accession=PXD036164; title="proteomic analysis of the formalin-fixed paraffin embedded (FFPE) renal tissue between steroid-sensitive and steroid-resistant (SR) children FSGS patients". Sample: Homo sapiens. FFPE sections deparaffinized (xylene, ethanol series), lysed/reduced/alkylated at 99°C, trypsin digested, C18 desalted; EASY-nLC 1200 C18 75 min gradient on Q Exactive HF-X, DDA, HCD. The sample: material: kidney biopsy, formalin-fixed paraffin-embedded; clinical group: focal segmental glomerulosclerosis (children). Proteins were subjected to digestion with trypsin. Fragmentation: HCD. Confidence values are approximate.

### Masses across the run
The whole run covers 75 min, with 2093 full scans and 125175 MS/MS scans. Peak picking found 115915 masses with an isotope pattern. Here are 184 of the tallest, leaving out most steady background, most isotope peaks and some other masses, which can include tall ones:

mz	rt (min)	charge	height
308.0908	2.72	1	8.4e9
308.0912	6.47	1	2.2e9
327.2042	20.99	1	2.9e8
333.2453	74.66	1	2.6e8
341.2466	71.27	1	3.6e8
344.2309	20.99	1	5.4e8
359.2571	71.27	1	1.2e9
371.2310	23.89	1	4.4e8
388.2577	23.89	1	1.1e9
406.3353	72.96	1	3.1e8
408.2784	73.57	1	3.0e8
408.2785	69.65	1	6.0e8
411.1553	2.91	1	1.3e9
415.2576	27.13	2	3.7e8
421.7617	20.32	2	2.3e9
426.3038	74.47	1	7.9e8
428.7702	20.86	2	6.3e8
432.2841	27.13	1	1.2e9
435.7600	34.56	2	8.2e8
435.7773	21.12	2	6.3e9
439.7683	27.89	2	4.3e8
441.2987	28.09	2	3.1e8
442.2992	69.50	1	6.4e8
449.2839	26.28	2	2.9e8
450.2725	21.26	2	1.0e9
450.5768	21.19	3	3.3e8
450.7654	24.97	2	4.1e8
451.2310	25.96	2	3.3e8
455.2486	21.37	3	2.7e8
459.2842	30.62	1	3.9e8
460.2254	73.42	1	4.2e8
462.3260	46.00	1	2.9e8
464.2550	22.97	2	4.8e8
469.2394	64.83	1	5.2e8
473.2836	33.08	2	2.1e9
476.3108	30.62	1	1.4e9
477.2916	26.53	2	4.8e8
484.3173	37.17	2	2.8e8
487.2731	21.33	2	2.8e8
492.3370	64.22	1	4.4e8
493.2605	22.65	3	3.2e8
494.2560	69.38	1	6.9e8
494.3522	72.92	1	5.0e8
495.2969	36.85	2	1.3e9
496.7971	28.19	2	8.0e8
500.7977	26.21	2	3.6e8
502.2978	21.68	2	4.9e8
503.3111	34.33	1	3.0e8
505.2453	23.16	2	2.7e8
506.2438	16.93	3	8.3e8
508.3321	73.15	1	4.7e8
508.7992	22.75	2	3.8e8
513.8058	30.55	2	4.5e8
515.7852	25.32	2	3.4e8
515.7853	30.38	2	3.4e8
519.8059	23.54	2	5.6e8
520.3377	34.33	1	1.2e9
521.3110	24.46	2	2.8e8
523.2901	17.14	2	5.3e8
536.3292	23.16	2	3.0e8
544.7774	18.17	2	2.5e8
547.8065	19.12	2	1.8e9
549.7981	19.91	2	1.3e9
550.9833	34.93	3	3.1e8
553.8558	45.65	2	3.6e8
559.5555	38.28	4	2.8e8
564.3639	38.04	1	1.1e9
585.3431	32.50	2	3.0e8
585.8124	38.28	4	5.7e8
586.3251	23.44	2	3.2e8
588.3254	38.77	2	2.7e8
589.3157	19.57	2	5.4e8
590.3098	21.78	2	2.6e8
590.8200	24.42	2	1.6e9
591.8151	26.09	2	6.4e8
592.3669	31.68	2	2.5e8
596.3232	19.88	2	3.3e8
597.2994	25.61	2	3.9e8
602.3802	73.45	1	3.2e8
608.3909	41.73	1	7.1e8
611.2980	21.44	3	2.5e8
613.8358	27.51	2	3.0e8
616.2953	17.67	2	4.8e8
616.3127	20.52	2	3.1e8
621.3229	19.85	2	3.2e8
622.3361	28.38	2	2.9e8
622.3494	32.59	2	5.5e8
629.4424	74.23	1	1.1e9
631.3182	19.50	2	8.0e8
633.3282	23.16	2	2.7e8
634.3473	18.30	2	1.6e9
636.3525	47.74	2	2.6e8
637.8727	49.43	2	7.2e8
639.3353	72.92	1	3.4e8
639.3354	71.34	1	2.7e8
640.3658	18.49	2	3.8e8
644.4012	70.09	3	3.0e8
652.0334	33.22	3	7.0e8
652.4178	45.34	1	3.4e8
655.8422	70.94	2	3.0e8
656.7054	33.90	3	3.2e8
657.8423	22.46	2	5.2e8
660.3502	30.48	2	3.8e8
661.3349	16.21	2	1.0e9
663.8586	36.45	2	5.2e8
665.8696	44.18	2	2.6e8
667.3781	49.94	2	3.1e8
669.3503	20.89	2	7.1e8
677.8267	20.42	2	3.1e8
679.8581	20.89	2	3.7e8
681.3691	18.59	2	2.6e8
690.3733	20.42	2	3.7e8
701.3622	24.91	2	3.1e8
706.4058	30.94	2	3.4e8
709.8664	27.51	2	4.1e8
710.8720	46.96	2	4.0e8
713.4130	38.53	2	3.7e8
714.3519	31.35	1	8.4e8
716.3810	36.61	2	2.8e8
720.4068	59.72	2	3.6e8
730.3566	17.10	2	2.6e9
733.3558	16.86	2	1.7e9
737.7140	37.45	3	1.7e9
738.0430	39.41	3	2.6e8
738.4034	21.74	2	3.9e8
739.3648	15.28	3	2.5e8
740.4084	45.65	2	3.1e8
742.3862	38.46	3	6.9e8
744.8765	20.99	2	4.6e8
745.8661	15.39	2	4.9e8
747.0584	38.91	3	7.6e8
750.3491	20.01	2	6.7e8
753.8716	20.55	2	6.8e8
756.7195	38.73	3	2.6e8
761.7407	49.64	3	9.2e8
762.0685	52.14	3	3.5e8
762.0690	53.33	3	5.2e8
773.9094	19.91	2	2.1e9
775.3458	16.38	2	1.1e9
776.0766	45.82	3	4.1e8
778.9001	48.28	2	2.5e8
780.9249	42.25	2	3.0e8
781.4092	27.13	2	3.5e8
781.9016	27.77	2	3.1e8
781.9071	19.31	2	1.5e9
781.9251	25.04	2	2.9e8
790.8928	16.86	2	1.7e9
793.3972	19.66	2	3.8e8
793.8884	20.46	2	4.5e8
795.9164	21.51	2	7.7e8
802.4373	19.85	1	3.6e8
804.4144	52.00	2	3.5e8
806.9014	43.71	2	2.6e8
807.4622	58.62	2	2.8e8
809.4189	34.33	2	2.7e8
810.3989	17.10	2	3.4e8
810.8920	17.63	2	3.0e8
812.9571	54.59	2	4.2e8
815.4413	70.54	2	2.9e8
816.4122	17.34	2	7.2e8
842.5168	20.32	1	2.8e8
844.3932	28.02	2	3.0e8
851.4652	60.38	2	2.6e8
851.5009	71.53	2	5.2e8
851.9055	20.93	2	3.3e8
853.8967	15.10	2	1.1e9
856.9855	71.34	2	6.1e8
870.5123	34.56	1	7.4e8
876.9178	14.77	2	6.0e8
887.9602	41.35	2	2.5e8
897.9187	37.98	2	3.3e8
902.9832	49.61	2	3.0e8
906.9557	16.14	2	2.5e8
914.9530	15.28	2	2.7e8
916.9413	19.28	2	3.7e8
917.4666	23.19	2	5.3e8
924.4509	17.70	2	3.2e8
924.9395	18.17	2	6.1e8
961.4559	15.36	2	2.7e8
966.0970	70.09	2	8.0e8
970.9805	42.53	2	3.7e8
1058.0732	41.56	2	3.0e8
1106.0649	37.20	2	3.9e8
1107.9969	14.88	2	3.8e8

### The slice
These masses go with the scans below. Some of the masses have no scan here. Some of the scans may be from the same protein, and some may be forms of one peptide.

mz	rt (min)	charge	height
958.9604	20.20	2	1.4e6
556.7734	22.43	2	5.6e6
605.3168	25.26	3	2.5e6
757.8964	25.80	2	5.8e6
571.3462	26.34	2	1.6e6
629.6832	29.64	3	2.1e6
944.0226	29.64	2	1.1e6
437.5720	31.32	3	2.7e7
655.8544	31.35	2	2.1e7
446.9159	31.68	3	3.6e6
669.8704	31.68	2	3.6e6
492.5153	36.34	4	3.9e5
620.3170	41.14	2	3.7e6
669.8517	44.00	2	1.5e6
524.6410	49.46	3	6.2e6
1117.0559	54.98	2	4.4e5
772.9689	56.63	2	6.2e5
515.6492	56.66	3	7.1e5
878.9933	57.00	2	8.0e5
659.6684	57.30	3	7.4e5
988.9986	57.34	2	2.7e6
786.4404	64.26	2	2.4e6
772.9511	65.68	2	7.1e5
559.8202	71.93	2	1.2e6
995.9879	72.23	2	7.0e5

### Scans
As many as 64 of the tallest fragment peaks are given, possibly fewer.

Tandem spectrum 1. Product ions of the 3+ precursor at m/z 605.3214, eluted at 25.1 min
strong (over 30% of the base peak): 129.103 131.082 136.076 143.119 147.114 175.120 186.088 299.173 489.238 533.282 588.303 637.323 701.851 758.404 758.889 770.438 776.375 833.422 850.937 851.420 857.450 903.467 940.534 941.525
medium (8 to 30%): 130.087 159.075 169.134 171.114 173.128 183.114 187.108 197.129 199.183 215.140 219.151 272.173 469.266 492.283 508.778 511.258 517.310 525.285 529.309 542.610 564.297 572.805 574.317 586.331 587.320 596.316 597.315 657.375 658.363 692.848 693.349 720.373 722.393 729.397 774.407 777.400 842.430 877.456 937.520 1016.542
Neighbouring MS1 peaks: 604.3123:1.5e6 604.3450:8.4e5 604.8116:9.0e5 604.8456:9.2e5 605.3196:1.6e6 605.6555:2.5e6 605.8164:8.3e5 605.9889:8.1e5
Possible peptides:
* IGQLEEQLEQEAK[Methyl]ER	0.65
* IGQLEEQLEQEAKE[Methyl]R	0.25
The peaks do not settle the modification site.
Source protein: Myosin-10 (MYH10, P35580)
Peak annotations, assuming the first:
- y1+, 175.12
- y14++, 850.94
- y12++, 758.40
- y11++, 701.85
- y10++, 637.32
- b3+, 299.17
- a2+, 143.12
- y7+, 903.47
- y9-NH3++, 564.30
- y8++, 508.78
- y11-H2O++ M+1, 693.35
- y6+, 774.41
- y9++, 572.81
- b2+, 171.11
- y8+, 1016.54
- y14-NH3++, 842.43
- y11-H2O++, 692.85
- y4+, 517.31

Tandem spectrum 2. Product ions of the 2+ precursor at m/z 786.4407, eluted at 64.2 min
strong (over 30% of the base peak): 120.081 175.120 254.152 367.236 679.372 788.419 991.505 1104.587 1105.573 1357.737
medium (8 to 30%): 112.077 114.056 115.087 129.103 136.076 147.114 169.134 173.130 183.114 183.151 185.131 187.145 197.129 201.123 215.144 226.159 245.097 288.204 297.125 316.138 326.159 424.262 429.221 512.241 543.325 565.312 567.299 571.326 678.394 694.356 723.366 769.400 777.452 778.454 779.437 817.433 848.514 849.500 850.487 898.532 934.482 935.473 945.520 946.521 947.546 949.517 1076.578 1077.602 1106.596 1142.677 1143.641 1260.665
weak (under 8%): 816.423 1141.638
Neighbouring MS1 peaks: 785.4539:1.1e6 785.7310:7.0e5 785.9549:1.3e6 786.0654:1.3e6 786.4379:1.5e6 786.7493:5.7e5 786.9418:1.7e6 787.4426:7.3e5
Possible peptides:
* LTPK[Formyl]IGFPWSEIR	0.90
Source protein: Ezrin (EZR, P15311) (or a close relative)
Peak annotations:
- y8+, 991.51
- y11++, 679.37
- y9+, 1104.59
- internal PK[Formyl]I, 367.24
- y11+, 1357.74
- y1+, 175.12
- imm(F), 120.08
- a2+, 187.15
- y7+, 934.48
- y2+, 288.20
- internal PK[Formyl]IGF, 571.33
- b2-H2O+, 197.13
- y6-H2O+, 769.40

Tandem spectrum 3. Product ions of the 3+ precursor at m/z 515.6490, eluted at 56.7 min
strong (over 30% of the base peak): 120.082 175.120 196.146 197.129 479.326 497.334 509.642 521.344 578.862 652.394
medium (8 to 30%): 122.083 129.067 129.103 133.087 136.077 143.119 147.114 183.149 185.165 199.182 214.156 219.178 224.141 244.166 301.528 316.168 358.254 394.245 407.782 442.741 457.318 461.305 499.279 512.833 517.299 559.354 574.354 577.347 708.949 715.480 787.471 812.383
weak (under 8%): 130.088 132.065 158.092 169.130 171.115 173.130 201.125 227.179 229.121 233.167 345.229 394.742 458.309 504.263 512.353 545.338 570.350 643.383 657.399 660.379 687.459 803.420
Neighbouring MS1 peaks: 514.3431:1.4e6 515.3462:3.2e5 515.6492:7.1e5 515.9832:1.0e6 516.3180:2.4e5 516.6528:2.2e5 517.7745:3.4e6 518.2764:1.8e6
Possible peptides:
* QLFDQVVK[Dimethyl]TIGLR	0.90
Source protein: Ezrin (EZR, P15311) (or a close relative)
Peak annotations:
- imm(F), 120.08
- y11++, 652.39
- precursor-H2O+++, 509.64
- y9++, 521.34
- y10++, 578.86
- y1+, 175.12
- y9-NH3++, 512.83
- a2+, 214.16
- y7++, 407.78
- internal IG-CO, 143.12
- b2-H2O+, 224.14
- y8++, 457.32
- y5+, 559.35
- y12++, 708.95
- y6+, 715.48
- y10-NH3++, 570.35
- y4+, 458.31
- y1-NH3+, 158.09
- y3+, 345.23
- internal IG, 171.12
- y11-H2O++, 643.38

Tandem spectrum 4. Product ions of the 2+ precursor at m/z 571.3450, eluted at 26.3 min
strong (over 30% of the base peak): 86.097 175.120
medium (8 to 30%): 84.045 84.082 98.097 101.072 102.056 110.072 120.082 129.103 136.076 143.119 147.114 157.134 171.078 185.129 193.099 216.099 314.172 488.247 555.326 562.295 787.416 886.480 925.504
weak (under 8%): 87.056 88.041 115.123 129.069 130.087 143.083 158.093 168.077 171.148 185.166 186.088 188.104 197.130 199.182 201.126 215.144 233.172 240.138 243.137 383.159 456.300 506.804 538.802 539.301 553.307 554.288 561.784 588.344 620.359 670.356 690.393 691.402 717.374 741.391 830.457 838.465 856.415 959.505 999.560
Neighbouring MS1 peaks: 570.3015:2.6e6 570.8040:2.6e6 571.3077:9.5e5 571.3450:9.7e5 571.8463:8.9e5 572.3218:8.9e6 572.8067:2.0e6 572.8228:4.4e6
Possible peptides:
* K[Methyl]LVWIPSER	0.75
Source protein: Myosin-10 (MYH10, P35580), if the peptide is right
Peak annotations:
- imm(L/I), 86.10
- y1+, 175.12
- imm(E-H2O), 84.05
- y6+, 787.42
- imm(E), 102.06
- y7+, 886.48
- y4+, 488.25
- y8+, 999.56
- y1-NH3+, 158.09
- a1+, 115.12

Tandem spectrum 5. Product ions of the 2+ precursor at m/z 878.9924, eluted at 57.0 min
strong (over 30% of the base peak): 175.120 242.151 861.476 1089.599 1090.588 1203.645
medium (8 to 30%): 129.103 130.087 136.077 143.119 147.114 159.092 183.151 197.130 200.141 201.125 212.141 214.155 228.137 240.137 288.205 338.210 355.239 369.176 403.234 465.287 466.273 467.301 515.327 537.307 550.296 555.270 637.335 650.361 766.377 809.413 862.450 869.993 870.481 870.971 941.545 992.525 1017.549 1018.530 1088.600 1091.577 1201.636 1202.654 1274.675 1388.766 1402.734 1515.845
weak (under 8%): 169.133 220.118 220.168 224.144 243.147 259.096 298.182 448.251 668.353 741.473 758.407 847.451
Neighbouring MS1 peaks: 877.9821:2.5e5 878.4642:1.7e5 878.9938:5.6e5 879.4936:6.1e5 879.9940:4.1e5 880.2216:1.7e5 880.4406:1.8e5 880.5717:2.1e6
Possible peptides: unknown

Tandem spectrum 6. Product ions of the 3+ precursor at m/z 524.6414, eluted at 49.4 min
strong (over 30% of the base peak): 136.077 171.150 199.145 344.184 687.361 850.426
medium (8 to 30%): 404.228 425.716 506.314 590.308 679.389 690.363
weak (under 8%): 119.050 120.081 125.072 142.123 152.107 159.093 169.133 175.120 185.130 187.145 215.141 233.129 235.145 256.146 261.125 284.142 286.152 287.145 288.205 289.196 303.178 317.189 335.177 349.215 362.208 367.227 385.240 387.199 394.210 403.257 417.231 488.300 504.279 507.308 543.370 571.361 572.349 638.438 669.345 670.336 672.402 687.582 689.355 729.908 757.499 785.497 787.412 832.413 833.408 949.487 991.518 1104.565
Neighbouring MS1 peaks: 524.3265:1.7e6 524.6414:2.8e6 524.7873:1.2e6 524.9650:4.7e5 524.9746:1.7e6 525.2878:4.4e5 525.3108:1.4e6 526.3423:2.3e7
Possible peptides:
* LTPK[Dimethyl]IGFPWSEIR	0.40
Source protein: Ezrin (EZR, P15311) (or a close relative), if the peptide is right
Peak annotations:
- y11++, 679.39
- y5+, 690.36
- y1+, 175.12
- y4+, 504.28
- a2+, 187.15
- y6+, 787.41
- b7+, 785.50
- y2+, 288.21
- imm(F), 120.08
- y6++, 394.21
- b2+, 215.14
- imm(W), 159.09
- y8+, 991.52
- a7+, 757.50
- y12++, 729.91

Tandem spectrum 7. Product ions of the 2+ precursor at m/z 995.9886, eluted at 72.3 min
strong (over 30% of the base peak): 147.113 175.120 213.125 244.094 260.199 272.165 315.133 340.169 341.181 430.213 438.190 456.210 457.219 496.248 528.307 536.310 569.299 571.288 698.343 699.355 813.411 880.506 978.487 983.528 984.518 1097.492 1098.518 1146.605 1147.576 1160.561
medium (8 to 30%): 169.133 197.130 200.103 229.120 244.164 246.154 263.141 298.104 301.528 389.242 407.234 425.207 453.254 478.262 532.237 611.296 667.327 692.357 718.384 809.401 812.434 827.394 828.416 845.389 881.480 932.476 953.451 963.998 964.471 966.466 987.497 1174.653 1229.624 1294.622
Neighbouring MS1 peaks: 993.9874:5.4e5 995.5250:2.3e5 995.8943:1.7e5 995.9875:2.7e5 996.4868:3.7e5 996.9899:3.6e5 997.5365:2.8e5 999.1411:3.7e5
Possible peptides:
* [Formyl]-IAQDLEM[Oxidation]YGINYFEIK	0.90
Source protein: Ezrin (EZR, P15311)
Peak annotations:
- b4+, 456.21
- y8+, 983.53
- b2+, 213.13
- b4-H2O+, 438.19
- b5+, 569.30
- y1+, 147.11
- y9+, 1146.61
- y6+, 813.41
- y4+, 536.31
- y2+, 260.20
- b3+, 341.18
- internal AQD, 315.13
- b6+, 698.34
- y3+, 389.24
- y10-CH4SO+, 1229.62
- b7+, 845.39

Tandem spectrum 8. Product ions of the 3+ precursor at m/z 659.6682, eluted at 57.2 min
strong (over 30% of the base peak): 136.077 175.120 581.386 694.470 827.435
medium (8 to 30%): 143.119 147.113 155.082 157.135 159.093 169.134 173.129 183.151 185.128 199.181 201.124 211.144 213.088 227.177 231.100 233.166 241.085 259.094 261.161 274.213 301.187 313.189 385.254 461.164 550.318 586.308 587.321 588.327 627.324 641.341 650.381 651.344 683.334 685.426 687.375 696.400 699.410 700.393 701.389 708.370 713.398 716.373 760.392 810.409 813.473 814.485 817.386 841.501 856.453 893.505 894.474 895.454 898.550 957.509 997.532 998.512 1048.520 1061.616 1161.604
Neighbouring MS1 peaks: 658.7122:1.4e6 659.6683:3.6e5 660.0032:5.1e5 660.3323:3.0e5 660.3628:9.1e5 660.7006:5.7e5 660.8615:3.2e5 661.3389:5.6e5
Possible peptides:
* IAQDLEM[Oxidation]YGINYFEIK[Methyl]	0.65
* IAQDLEM[Oxidation]YGINYFE[Methyl]IK	0.15
The peaks do not settle the modification site.
Source protein: Ezrin (EZR, P15311), if the peptide is right
Peak annotations, assuming the first:
- imm(Y), 136.08
- y6+, 827.44
- y1-H2O+, 143.12
- y5+, 713.40
- y8+, 997.53
- y2+, 274.21
- y6-NH3+, 810.41
- y4+, 550.32
- b7+, 817.39
- a2+, 157.14
- b2+, 185.13
- b3+, 313.19

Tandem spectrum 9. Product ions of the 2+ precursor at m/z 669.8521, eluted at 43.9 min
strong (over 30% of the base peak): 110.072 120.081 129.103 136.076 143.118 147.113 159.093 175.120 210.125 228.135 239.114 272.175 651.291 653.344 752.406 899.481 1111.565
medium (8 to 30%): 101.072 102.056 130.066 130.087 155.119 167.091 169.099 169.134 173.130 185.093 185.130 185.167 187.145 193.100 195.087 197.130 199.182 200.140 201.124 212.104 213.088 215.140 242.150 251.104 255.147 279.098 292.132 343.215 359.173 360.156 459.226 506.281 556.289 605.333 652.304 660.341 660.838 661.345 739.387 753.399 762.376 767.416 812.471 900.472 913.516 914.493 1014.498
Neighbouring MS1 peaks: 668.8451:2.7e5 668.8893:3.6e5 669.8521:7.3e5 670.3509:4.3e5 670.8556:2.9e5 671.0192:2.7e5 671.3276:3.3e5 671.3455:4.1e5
Possible peptides:
* K[Formyl]APDFVFYAPR	0.50
* [Formyl]-KAPDFVFYAPR	0.05
The peaks do not settle the modification site.
Source protein: Ezrin (EZR, P15311) (or a close relative), if the peptide is right
Peak annotations, assuming the first:
- imm(F), 120.08
- imm(Y), 136.08
- y9+, 1111.57
- y1+, 175.12
- y5+, 653.34
- a1+, 129.10
- b2-H2O+, 210.13
- y7+, 899.48
- b2+, 228.14
- y6+, 752.41
- y2+, 272.18
- internal PD, 213.09
- y4+, 506.28
- internal PDF, 360.16
- y8+, 1014.50
- y9++, 556.29
- a2+, 200.14
- precursor-NH3++, 661.35
- precursor-H2O++, 660.84
- y2-NH3+, 255.15
- internal PD-CO, 185.09
- internal PDFV, 459.23
- internal AP, 169.10
- y3+, 343.22

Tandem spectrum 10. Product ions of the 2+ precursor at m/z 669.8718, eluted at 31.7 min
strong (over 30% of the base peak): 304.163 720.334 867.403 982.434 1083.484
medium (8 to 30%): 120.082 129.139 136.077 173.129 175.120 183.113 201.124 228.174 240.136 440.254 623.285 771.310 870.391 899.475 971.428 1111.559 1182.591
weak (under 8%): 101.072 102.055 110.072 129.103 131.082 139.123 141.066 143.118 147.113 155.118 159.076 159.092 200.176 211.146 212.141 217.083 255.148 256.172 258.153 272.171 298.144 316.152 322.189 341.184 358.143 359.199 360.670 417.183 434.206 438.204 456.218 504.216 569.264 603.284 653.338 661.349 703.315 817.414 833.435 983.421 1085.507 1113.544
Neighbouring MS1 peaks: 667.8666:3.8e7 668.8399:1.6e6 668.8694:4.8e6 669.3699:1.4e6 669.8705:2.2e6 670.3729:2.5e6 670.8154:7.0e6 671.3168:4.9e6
Possible peptides:
* K[Dimethyl]APDFVFYAPR	0.55
* [Dimethyl]-KAPDFVFYAPR	0.30
The peaks do not settle the modification site.
Source protein: Ezrin (EZR, P15311) (or a close relative)
Peak annotations, assuming the first:
- y1+, 175.12
- y9+, 1111.56
- imm(F), 120.08
- y7+, 899.48
- imm(Y), 136.08
- y10+, 1182.59
- b4+, 440.25
- a1+, 129.14
- b2+, 228.17
- y2-NH3+, 255.15
- y5+, 653.34
- a2+, 200.18
- y2+, 272.17
- precursor-NH3++, 661.35
- b2-NH3+, 211.15

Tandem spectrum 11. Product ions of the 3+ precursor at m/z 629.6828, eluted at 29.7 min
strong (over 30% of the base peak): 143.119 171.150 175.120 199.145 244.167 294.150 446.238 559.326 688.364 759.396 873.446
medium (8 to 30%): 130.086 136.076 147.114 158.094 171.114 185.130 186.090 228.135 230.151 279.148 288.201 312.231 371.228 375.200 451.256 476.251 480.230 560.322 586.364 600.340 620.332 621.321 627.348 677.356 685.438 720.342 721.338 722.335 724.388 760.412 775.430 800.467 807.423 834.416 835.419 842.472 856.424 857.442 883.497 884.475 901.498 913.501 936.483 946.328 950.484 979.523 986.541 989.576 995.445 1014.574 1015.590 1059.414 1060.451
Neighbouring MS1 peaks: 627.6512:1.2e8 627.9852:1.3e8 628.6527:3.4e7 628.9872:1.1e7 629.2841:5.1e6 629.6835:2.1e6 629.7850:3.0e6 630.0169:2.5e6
Possible peptides:
* K[Methyl]TTLQVDTLNAELAAER	0.90
Source protein: Myosin-10 (MYH10, P35580)
Peak annotations:
- y8+, 873.45
- y5+, 559.33
- y1+, 175.12
- y4+, 446.24
- b2+, 244.17
- y6+, 688.36
- y7+, 759.40
- b5+, 586.36
- b8+, 901.50
- b7+, 800.47
- b8-H2O+, 883.50
- b6+, 685.44
- y3+, 375.20
- b8-NH3+, 884.48
- b8++, 451.26
- b11++, 600.34
- y1-NH3+, 158.09
- b9+, 1014.57
- y8-NH3+, 856.42
- y9+, 986.54

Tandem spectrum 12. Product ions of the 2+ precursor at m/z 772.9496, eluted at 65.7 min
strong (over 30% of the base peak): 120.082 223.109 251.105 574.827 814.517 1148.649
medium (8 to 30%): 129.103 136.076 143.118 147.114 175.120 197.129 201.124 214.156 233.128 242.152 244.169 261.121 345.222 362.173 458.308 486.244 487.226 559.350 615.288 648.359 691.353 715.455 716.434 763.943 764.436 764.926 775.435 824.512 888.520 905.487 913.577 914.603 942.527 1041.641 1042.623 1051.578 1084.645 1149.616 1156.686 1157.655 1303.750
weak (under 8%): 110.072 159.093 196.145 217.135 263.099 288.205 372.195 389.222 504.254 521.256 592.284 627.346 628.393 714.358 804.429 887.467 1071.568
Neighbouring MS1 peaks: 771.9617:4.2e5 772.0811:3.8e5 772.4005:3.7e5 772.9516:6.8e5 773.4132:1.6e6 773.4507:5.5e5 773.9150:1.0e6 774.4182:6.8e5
Same neutral mass as scan 3, at another charge, but 9 min later. A modification may sit on another residue here, which would move the fragments between the two sites. Shared peaks include that scan's y1+, y3+, y4+ and y5+.
Possible peptides:
* QLFDQVVK[Formyl]TIGLR	0.90
Source protein: Ezrin (EZR, P15311) (or a close relative)
Peak annotations:
- imm(F), 120.08
- y7+, 814.52
- precursor-NH3++, 764.44
- a2+, 214.16
- precursor-H2O++, 763.94
- y11+, 1303.75
- y8+, 913.58
- y1+, 175.12
- y6+, 715.46
- y3+, 345.22
- y10+, 1156.69
- y9+, 1041.64
- b2+, 242.15
- b4-H2O+, 486.24
- y5+, 559.35
- b4-NH3+, 487.23
- b5-NH3+, 615.29
- y4+, 458.31
- b6-NH3+, 714.36
- b3-NH3+, 372.20
- b4+, 504.25
- b3+, 389.22
- y2+, 288.21

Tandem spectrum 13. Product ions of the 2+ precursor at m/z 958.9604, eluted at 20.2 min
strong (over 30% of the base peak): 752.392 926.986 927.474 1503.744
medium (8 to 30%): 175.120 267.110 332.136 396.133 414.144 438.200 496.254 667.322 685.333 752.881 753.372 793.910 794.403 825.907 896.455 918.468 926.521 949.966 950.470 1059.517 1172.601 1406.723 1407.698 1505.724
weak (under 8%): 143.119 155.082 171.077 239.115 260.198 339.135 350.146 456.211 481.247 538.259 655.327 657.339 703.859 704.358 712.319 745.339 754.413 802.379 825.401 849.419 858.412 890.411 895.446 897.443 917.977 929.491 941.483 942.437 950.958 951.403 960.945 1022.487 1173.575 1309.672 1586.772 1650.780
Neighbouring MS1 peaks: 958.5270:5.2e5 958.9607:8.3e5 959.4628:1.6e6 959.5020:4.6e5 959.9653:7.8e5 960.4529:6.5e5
Possible peptides:
* HEM[Oxidation]PPHIYAISESAYR	0.99
Source protein: Myosin-10 (MYH10, P35580)
Peak annotations:
- y13+, 1503.74
- y13++, 752.39
- y9+, 1059.52
- b2+, 267.11
- y14++, 825.91
- b7-CH4SO+, 794.40
- b3+, 414.14
- y1+, 175.12
- y12+, 1406.72
- b3-H2O+, 396.13
- y14-CH4SO++, 793.91
- y8+, 896.46
- y10+, 1172.60
- y4+, 496.25
- y6+, 712.32
- b3-CH4SO+, 350.15
- y11++, 655.33
- y11+, 1309.67
- y15++, 890.41
- y12++ M+1, 704.36
- y12++, 703.86
- a2+, 239.12
- y14+, 1650.78
- y7+, 825.40

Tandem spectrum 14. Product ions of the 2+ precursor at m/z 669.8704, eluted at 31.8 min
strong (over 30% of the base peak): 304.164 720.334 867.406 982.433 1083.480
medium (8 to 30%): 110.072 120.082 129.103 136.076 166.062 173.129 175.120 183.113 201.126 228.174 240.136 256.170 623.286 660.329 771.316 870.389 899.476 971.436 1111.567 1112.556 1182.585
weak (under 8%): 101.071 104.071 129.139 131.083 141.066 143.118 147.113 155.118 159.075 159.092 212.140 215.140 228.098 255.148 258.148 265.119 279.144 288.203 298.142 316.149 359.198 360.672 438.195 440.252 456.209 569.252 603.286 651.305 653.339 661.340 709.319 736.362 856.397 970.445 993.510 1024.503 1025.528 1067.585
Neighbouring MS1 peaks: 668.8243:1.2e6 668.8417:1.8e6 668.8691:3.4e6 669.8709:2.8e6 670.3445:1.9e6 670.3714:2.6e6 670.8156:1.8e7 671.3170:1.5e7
Possible peptides:
* K[Dimethyl]APDFVFYAPR	0.60
* [Dimethyl]-KAPDFVFYAPR	0.25
The peaks do not settle the modification site.
Source protein: Ezrin (EZR, P15311) (or a close relative)
Peak annotations, assuming the first:
- y1+, 175.12
- y9+, 1111.57
- imm(F), 120.08
- imm(Y), 136.08
- y7+, 899.48
- y10+, 1182.59
- b2+, 228.17
- a1+, 129.14
- b4+, 440.25
- y2-NH3+, 255.15
- precursor-NH3++, 661.34
- y5+, 653.34

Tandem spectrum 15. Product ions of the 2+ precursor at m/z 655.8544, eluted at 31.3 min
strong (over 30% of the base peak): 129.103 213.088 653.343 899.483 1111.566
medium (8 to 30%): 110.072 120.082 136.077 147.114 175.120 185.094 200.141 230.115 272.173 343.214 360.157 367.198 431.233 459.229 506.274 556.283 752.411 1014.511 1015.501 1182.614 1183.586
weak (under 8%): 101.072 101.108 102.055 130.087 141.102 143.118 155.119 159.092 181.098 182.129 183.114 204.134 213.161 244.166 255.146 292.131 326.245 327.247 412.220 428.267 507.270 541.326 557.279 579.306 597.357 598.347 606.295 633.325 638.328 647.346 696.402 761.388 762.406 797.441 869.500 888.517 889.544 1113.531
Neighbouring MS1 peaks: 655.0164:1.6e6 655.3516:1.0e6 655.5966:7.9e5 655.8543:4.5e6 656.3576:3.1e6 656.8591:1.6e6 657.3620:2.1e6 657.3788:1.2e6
Possible peptides:
* KAPDFVFYAPR	0.99
Source protein: Ezrin (EZR, P15311) (or a close relative)
Peak annotations:
- y9+, 1111.57
- y5+, 653.34
- y7+, 899.48
- internal PD, 213.09
- internal PDF, 360.16
- y6+, 752.41
- imm(Y), 136.08
- y9++, 556.28
- y8+, 1014.51
- y4+, 506.27
- y10+, 1182.61
- y1+, 175.12
- b2+, 200.14
- imm(F), 120.08
- internal PDFV, 459.23
- y3+, 343.21
- internal PD-CO, 185.09
- y2+, 272.17
- y2-NH3+, 255.15
- a1+, 101.11
- b2-H2O+, 182.13
- internal PDFVF, 606.30
- b2-NH3+, 183.11
- b4+, 412.22
- internal FVFY, 557.28
- precursor-NH3++, 647.35

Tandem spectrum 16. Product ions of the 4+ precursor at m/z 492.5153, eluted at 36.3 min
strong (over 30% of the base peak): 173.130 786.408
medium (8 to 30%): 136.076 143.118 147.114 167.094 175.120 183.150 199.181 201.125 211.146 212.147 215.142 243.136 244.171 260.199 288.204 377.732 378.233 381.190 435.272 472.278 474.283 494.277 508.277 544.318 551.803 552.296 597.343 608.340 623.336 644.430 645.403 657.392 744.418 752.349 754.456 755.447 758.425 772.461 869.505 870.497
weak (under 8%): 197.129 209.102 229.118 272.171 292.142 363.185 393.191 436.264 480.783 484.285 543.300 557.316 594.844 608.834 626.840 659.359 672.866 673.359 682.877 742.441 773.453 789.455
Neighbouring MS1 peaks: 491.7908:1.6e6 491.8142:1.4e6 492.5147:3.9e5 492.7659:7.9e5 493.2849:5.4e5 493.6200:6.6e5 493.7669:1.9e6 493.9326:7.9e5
Possible peptides:
* HATALEELSEQLEQAK[Methyl]R	0.20
* HATALEELSE[Methyl]QLEQAKR	0.05
* HATALEELSEQLE[Methyl]QAKR	0.05
The peaks do not settle the modification site.
Source protein: Myosin-10 (MYH10, P35580), if the peptide is right
Peak annotations, assuming the first:
- y1+, 175.12
- y9++, 551.80
- b5+, 494.28
- y10++, 608.34
- b4+, 381.19
- b7+, 752.35
- y8++, 508.28
- b3-H2O+, 292.14
- y11++, 672.87
- b2+, 209.10
- b4-H2O+, 363.19

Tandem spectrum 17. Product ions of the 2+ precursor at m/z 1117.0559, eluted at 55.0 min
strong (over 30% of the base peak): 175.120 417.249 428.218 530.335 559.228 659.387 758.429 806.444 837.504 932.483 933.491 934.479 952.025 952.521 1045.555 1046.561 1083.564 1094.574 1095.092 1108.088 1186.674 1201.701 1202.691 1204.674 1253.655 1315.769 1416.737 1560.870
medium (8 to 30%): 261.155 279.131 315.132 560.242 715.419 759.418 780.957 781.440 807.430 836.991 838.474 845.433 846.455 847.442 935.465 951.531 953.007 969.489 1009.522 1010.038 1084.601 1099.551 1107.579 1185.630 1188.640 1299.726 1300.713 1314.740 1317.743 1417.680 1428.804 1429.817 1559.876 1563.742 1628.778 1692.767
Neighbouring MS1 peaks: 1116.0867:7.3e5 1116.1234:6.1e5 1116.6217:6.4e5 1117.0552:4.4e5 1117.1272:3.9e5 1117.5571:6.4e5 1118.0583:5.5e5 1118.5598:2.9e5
Possible peptides:
* IAQDLEM[Oxidation]YGINYFEIK[Formyl]NK	0.85
Source protein: Ezrin (EZR, P15311)
Peak annotations:
- y3+, 417.25
- y10+, 1253.66
- y8+, 1083.56
- y11+, 1416.74
- y6+, 806.44
- b4+, 428.22
- y4+, 530.34
- y12+, 1563.74
- y2+, 261.16
- y7+, 969.49
- y13+, 1692.77

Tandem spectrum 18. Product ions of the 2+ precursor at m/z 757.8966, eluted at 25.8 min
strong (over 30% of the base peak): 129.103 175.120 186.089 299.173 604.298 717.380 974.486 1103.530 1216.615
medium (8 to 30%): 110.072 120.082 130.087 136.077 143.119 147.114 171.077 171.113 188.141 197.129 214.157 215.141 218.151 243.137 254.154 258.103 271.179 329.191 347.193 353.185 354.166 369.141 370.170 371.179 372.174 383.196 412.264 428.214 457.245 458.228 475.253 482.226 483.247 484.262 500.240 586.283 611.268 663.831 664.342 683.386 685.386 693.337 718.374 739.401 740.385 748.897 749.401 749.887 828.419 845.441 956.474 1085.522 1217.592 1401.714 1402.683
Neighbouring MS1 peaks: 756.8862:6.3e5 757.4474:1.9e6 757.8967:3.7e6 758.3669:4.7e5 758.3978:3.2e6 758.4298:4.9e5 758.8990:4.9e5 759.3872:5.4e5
Possible peptides:
* IGQLEEQLEQEAK	0.99
Source protein: Myosin-10 (MYH10, P35580)
Peak annotations:
- b3+, 299.17
- y9+, 1103.53
- y8+, 974.49
- y10+, 1216.62
- y6+, 717.38
- y5+, 604.30
- internal GQ, 186.09
- y1-H2O+, 129.10
- y1+, 147.11
- y4+, 475.25
- y7+, 845.44
- y2+, 218.15
- b2+, 171.11
- y11-H2O++, 663.83
- y7-NH3+, 828.42
- internal LE, 243.14
- a3+, 271.18
- a2+, 143.12
- y4-NH3+, 458.23
- y1-NH3+, 130.09
- internal QLEE, 500.24
- internal GQLE, 428.21
- y3+, 347.19
- y8-H2O+, 956.47
- y9-H2O+, 1085.52
- y5-H2O+, 586.28
- y4-H2O+, 457.25
- internal LE-CO, 215.14

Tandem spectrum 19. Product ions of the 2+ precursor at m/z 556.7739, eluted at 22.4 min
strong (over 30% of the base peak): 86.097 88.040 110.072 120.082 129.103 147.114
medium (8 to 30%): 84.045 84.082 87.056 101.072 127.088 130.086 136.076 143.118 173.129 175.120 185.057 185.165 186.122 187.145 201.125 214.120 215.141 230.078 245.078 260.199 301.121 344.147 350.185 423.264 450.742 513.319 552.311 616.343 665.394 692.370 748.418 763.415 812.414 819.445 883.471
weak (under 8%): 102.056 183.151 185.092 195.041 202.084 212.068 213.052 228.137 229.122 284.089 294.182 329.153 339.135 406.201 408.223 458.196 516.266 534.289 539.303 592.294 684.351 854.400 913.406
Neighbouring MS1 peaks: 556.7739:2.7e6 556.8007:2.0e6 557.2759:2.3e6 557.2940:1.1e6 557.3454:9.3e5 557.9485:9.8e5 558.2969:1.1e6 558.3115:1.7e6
Possible peptides:
* DNAM[Oxidation]LEYLK	0.99
Source protein: Ezrin (EZR, P15311)
Peak annotations:
- imm(L/I), 86.10
- y1+, 147.11
- y1-H2O+, 129.10
- a1+, 88.04
- imm(K-NH3), 84.08
- b2+, 230.08
- y1-NH3+, 130.09
- imm(Y), 136.08
- y5+, 665.39
- y2+, 260.20
- imm(E-H2O), 84.05
- y3+, 423.26
- y7+, 883.47
- y6+, 812.41
- y4+, 552.31
- imm(N), 87.06
- b3+, 301.12
- imm(E), 102.06
- internal LEY, 406.20
- a2+, 202.08
- b2-H2O+, 212.07
- b3-NH3+, 284.09
- y4-H2O+, 534.29
- b2-NH3+, 213.05

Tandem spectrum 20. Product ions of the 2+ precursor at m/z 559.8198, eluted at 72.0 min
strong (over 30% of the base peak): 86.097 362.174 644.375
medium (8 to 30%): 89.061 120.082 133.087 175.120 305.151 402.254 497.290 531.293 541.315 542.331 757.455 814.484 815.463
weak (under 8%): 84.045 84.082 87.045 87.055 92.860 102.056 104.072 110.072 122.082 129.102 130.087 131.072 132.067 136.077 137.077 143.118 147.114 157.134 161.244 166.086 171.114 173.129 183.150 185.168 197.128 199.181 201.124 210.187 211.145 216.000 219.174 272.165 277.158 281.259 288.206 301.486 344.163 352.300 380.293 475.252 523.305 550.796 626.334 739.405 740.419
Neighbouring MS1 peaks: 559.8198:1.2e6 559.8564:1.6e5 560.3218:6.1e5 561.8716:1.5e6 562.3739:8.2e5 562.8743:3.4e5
Possible peptides:
* [Formyl]-YLGLLENLR	0.90
Source protein: Unconventional myosin-Ic (MYO1C, O00159)
Peak annotations:
- imm(L/I), 86.10
- y5+, 644.38
- b3+, 362.17
- y7+, 814.48
- b2+, 305.15
- y4+, 531.29
- y1+, 175.12
- y6+, 757.46
- y3+, 402.25
- imm(Y), 136.08
- internal LG-CO, 143.12
- a2+, 277.16
- y2+, 288.21
- b3-H2O+, 344.16
- b4+, 475.25
- internal LG, 171.11
- imm(E), 102.06
- imm(E-H2O), 84.05
- imm(N), 87.06

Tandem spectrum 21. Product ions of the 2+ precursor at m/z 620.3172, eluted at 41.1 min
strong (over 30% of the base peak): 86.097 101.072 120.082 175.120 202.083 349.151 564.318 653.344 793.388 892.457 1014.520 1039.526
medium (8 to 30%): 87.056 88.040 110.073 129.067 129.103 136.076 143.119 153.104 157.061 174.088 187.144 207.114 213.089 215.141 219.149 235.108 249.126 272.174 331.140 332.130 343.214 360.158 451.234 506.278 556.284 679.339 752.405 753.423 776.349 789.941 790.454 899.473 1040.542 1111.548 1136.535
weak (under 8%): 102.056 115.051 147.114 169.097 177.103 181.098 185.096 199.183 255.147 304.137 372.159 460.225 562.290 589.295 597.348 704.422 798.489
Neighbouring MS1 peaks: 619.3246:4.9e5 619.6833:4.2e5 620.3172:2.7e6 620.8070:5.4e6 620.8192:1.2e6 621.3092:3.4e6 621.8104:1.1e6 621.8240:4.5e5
Compared with scan 15, this peptide measures about 71.07 Da lighter. The peaks in common include scan 15's y3+, y4+, y5+, y6+, y7+, y8+, y9+ and y9++. Shifted by that mass: scan 15's b2+ to 129.07 (b1+ here).
Possible peptides:
* [Carbamidomethyl]-APDFVFYAPR	0.90
Source protein: Ezrin (EZR, P15311) (or a close relative)
Peak annotations:
- imm(F), 120.08
- y5+, 653.34
- a1+, 101.07
- y1+, 175.12
- y8+, 1014.52
- y7+, 899.47
- y6+, 752.41
- y9+, 1111.55
- internal PDF, 360.16
- y4+, 506.28
- imm(Y), 136.08
- imm(D), 88.04
- y3+, 343.21
- b1+, 129.07
- y9++, 556.28
- y2+, 272.17
- y2-NH3+, 255.15

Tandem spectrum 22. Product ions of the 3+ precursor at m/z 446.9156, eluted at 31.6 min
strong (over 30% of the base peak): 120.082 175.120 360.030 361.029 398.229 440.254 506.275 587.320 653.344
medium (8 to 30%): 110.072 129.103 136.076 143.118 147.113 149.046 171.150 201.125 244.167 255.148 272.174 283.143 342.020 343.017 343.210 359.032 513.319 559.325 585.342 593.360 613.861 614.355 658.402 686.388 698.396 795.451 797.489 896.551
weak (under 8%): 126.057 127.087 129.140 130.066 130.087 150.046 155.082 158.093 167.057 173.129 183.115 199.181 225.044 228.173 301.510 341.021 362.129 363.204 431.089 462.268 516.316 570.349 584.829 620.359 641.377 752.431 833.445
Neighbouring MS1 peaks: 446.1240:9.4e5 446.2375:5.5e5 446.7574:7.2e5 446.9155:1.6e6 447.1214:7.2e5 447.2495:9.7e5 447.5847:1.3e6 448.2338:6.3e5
Relative to scan 15, the neutral mass is about 28.03 Da heavier. Shared peaks include scan 15's y1+, y2+, y3+, y4+ and y5+. Moved by the same mass: scan 15's b2+ to 228.17, b4+ to 440.25.
Possible peptides:
* K[Dimethyl]APDFVFYAPR	0.75
Source protein: Ezrin (EZR, P15311) (or a close relative), if the peptide is right
Peak annotations:
- imm(F), 120.08
- b5+, 587.32
- y5+, 653.34
- y4+, 506.28
- b4+, 440.25
- y1+, 175.12
- b6+, 686.39
- y3+, 343.21
- y2-NH3+, 255.15
- imm(Y), 136.08
- y2+, 272.17
- a5+, 559.33
- y1-NH3+, 158.09
- b2+, 228.17
- a1+, 129.14

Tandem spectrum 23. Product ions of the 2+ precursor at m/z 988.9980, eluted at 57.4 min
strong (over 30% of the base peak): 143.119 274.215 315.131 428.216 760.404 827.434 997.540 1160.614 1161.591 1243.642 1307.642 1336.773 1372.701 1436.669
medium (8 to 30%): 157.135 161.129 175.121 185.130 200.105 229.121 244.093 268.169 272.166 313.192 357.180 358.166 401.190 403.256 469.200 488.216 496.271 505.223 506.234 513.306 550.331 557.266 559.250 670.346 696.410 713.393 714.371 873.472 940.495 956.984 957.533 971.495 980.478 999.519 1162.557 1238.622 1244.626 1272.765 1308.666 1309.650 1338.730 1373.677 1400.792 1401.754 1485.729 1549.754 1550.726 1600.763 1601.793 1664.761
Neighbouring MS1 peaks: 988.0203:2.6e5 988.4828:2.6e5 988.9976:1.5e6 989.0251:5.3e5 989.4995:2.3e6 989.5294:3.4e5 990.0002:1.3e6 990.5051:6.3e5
Possible peptides: no confident match

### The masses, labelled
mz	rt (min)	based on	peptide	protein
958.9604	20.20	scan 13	HEM[Oxidation]PPHIYAISESAYR	MYH10
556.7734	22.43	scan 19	DNAM[Oxidation]LEYLK	EZR
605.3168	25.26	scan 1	IGQLEEQLEQEAK[Methyl]ER (site uncertain)	MYH10
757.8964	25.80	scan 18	IGQLEEQLEQEAK	MYH10
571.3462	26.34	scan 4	K[Methyl]LVWIPSER (uncertain)	MYH10, if the peptide is right
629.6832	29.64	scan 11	K[Methyl]TTLQVDTLNAELAAER	MYH10
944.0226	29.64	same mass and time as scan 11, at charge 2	K[Methyl]TTLQVDTLNAELAAER	MYH10
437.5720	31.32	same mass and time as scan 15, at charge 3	KAPDFVFYAPR	EZR (or a close relative)
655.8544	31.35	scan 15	KAPDFVFYAPR	EZR (or a close relative)
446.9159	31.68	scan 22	K[Dimethyl]APDFVFYAPR (uncertain)	EZR (or a close relative), if the peptide is right
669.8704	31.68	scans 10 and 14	K[Dimethyl]APDFVFYAPR (site uncertain)	EZR (or a close relative)
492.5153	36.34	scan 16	HATALEELSEQLEQAK[Methyl]R (only a guess)	MYH10, if the peptide is right
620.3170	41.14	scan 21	[Carbamidomethyl]-APDFVFYAPR	EZR (or a close relative)
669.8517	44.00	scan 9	K[Formyl]APDFVFYAPR (only a guess)	EZR (or a close relative), if the peptide is right
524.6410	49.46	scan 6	LTPK[Dimethyl]IGFPWSEIR (only a guess)	EZR (or a close relative), if the peptide is right
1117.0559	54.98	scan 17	IAQDLEM[Oxidation]YGINYFEIK[Formyl]NK	EZR
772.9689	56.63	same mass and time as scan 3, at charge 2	QLFDQVVK[Dimethyl]TIGLR	EZR (or a close relative)
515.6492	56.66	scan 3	QLFDQVVK[Dimethyl]TIGLR	EZR (or a close relative)
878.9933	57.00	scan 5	not assigned	-
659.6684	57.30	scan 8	IAQDLEM[Oxidation]YGINYFEIK[Methyl] (uncertain)	EZR, if the peptide is right
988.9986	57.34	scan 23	not assigned	-
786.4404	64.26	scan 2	LTPK[Formyl]IGFPWSEIR	EZR (or a close relative)
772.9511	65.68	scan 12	QLFDQVVK[Formyl]TIGLR	EZR (or a close relative)
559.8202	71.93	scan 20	[Formyl]-YLGLLENLR	MYO1C
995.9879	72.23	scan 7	[Formyl]-IAQDLEM[Oxidation]YGINYFEIK	EZR

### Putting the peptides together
- Scans 1, 11, 13 and 18: 4 peptides of Myosin-10 (MYH10, P35580). These scans cover residues 148-163, 1761-1777 and 1823-1837 of its 1976 residues. Scans 4 and 16 may belong here too.
- Scans 2, 3, 7, 10, 12, 14, 15, 17, 19 and 21: 7 peptides of Ezrin (EZR, P15311). These scans cover residues 28-40, 185-211, 234-246 and 263-273 of its 586 residues. 4 of the peptides could also come from a close relative. Scans 6, 8, 9 and 22 may belong here too.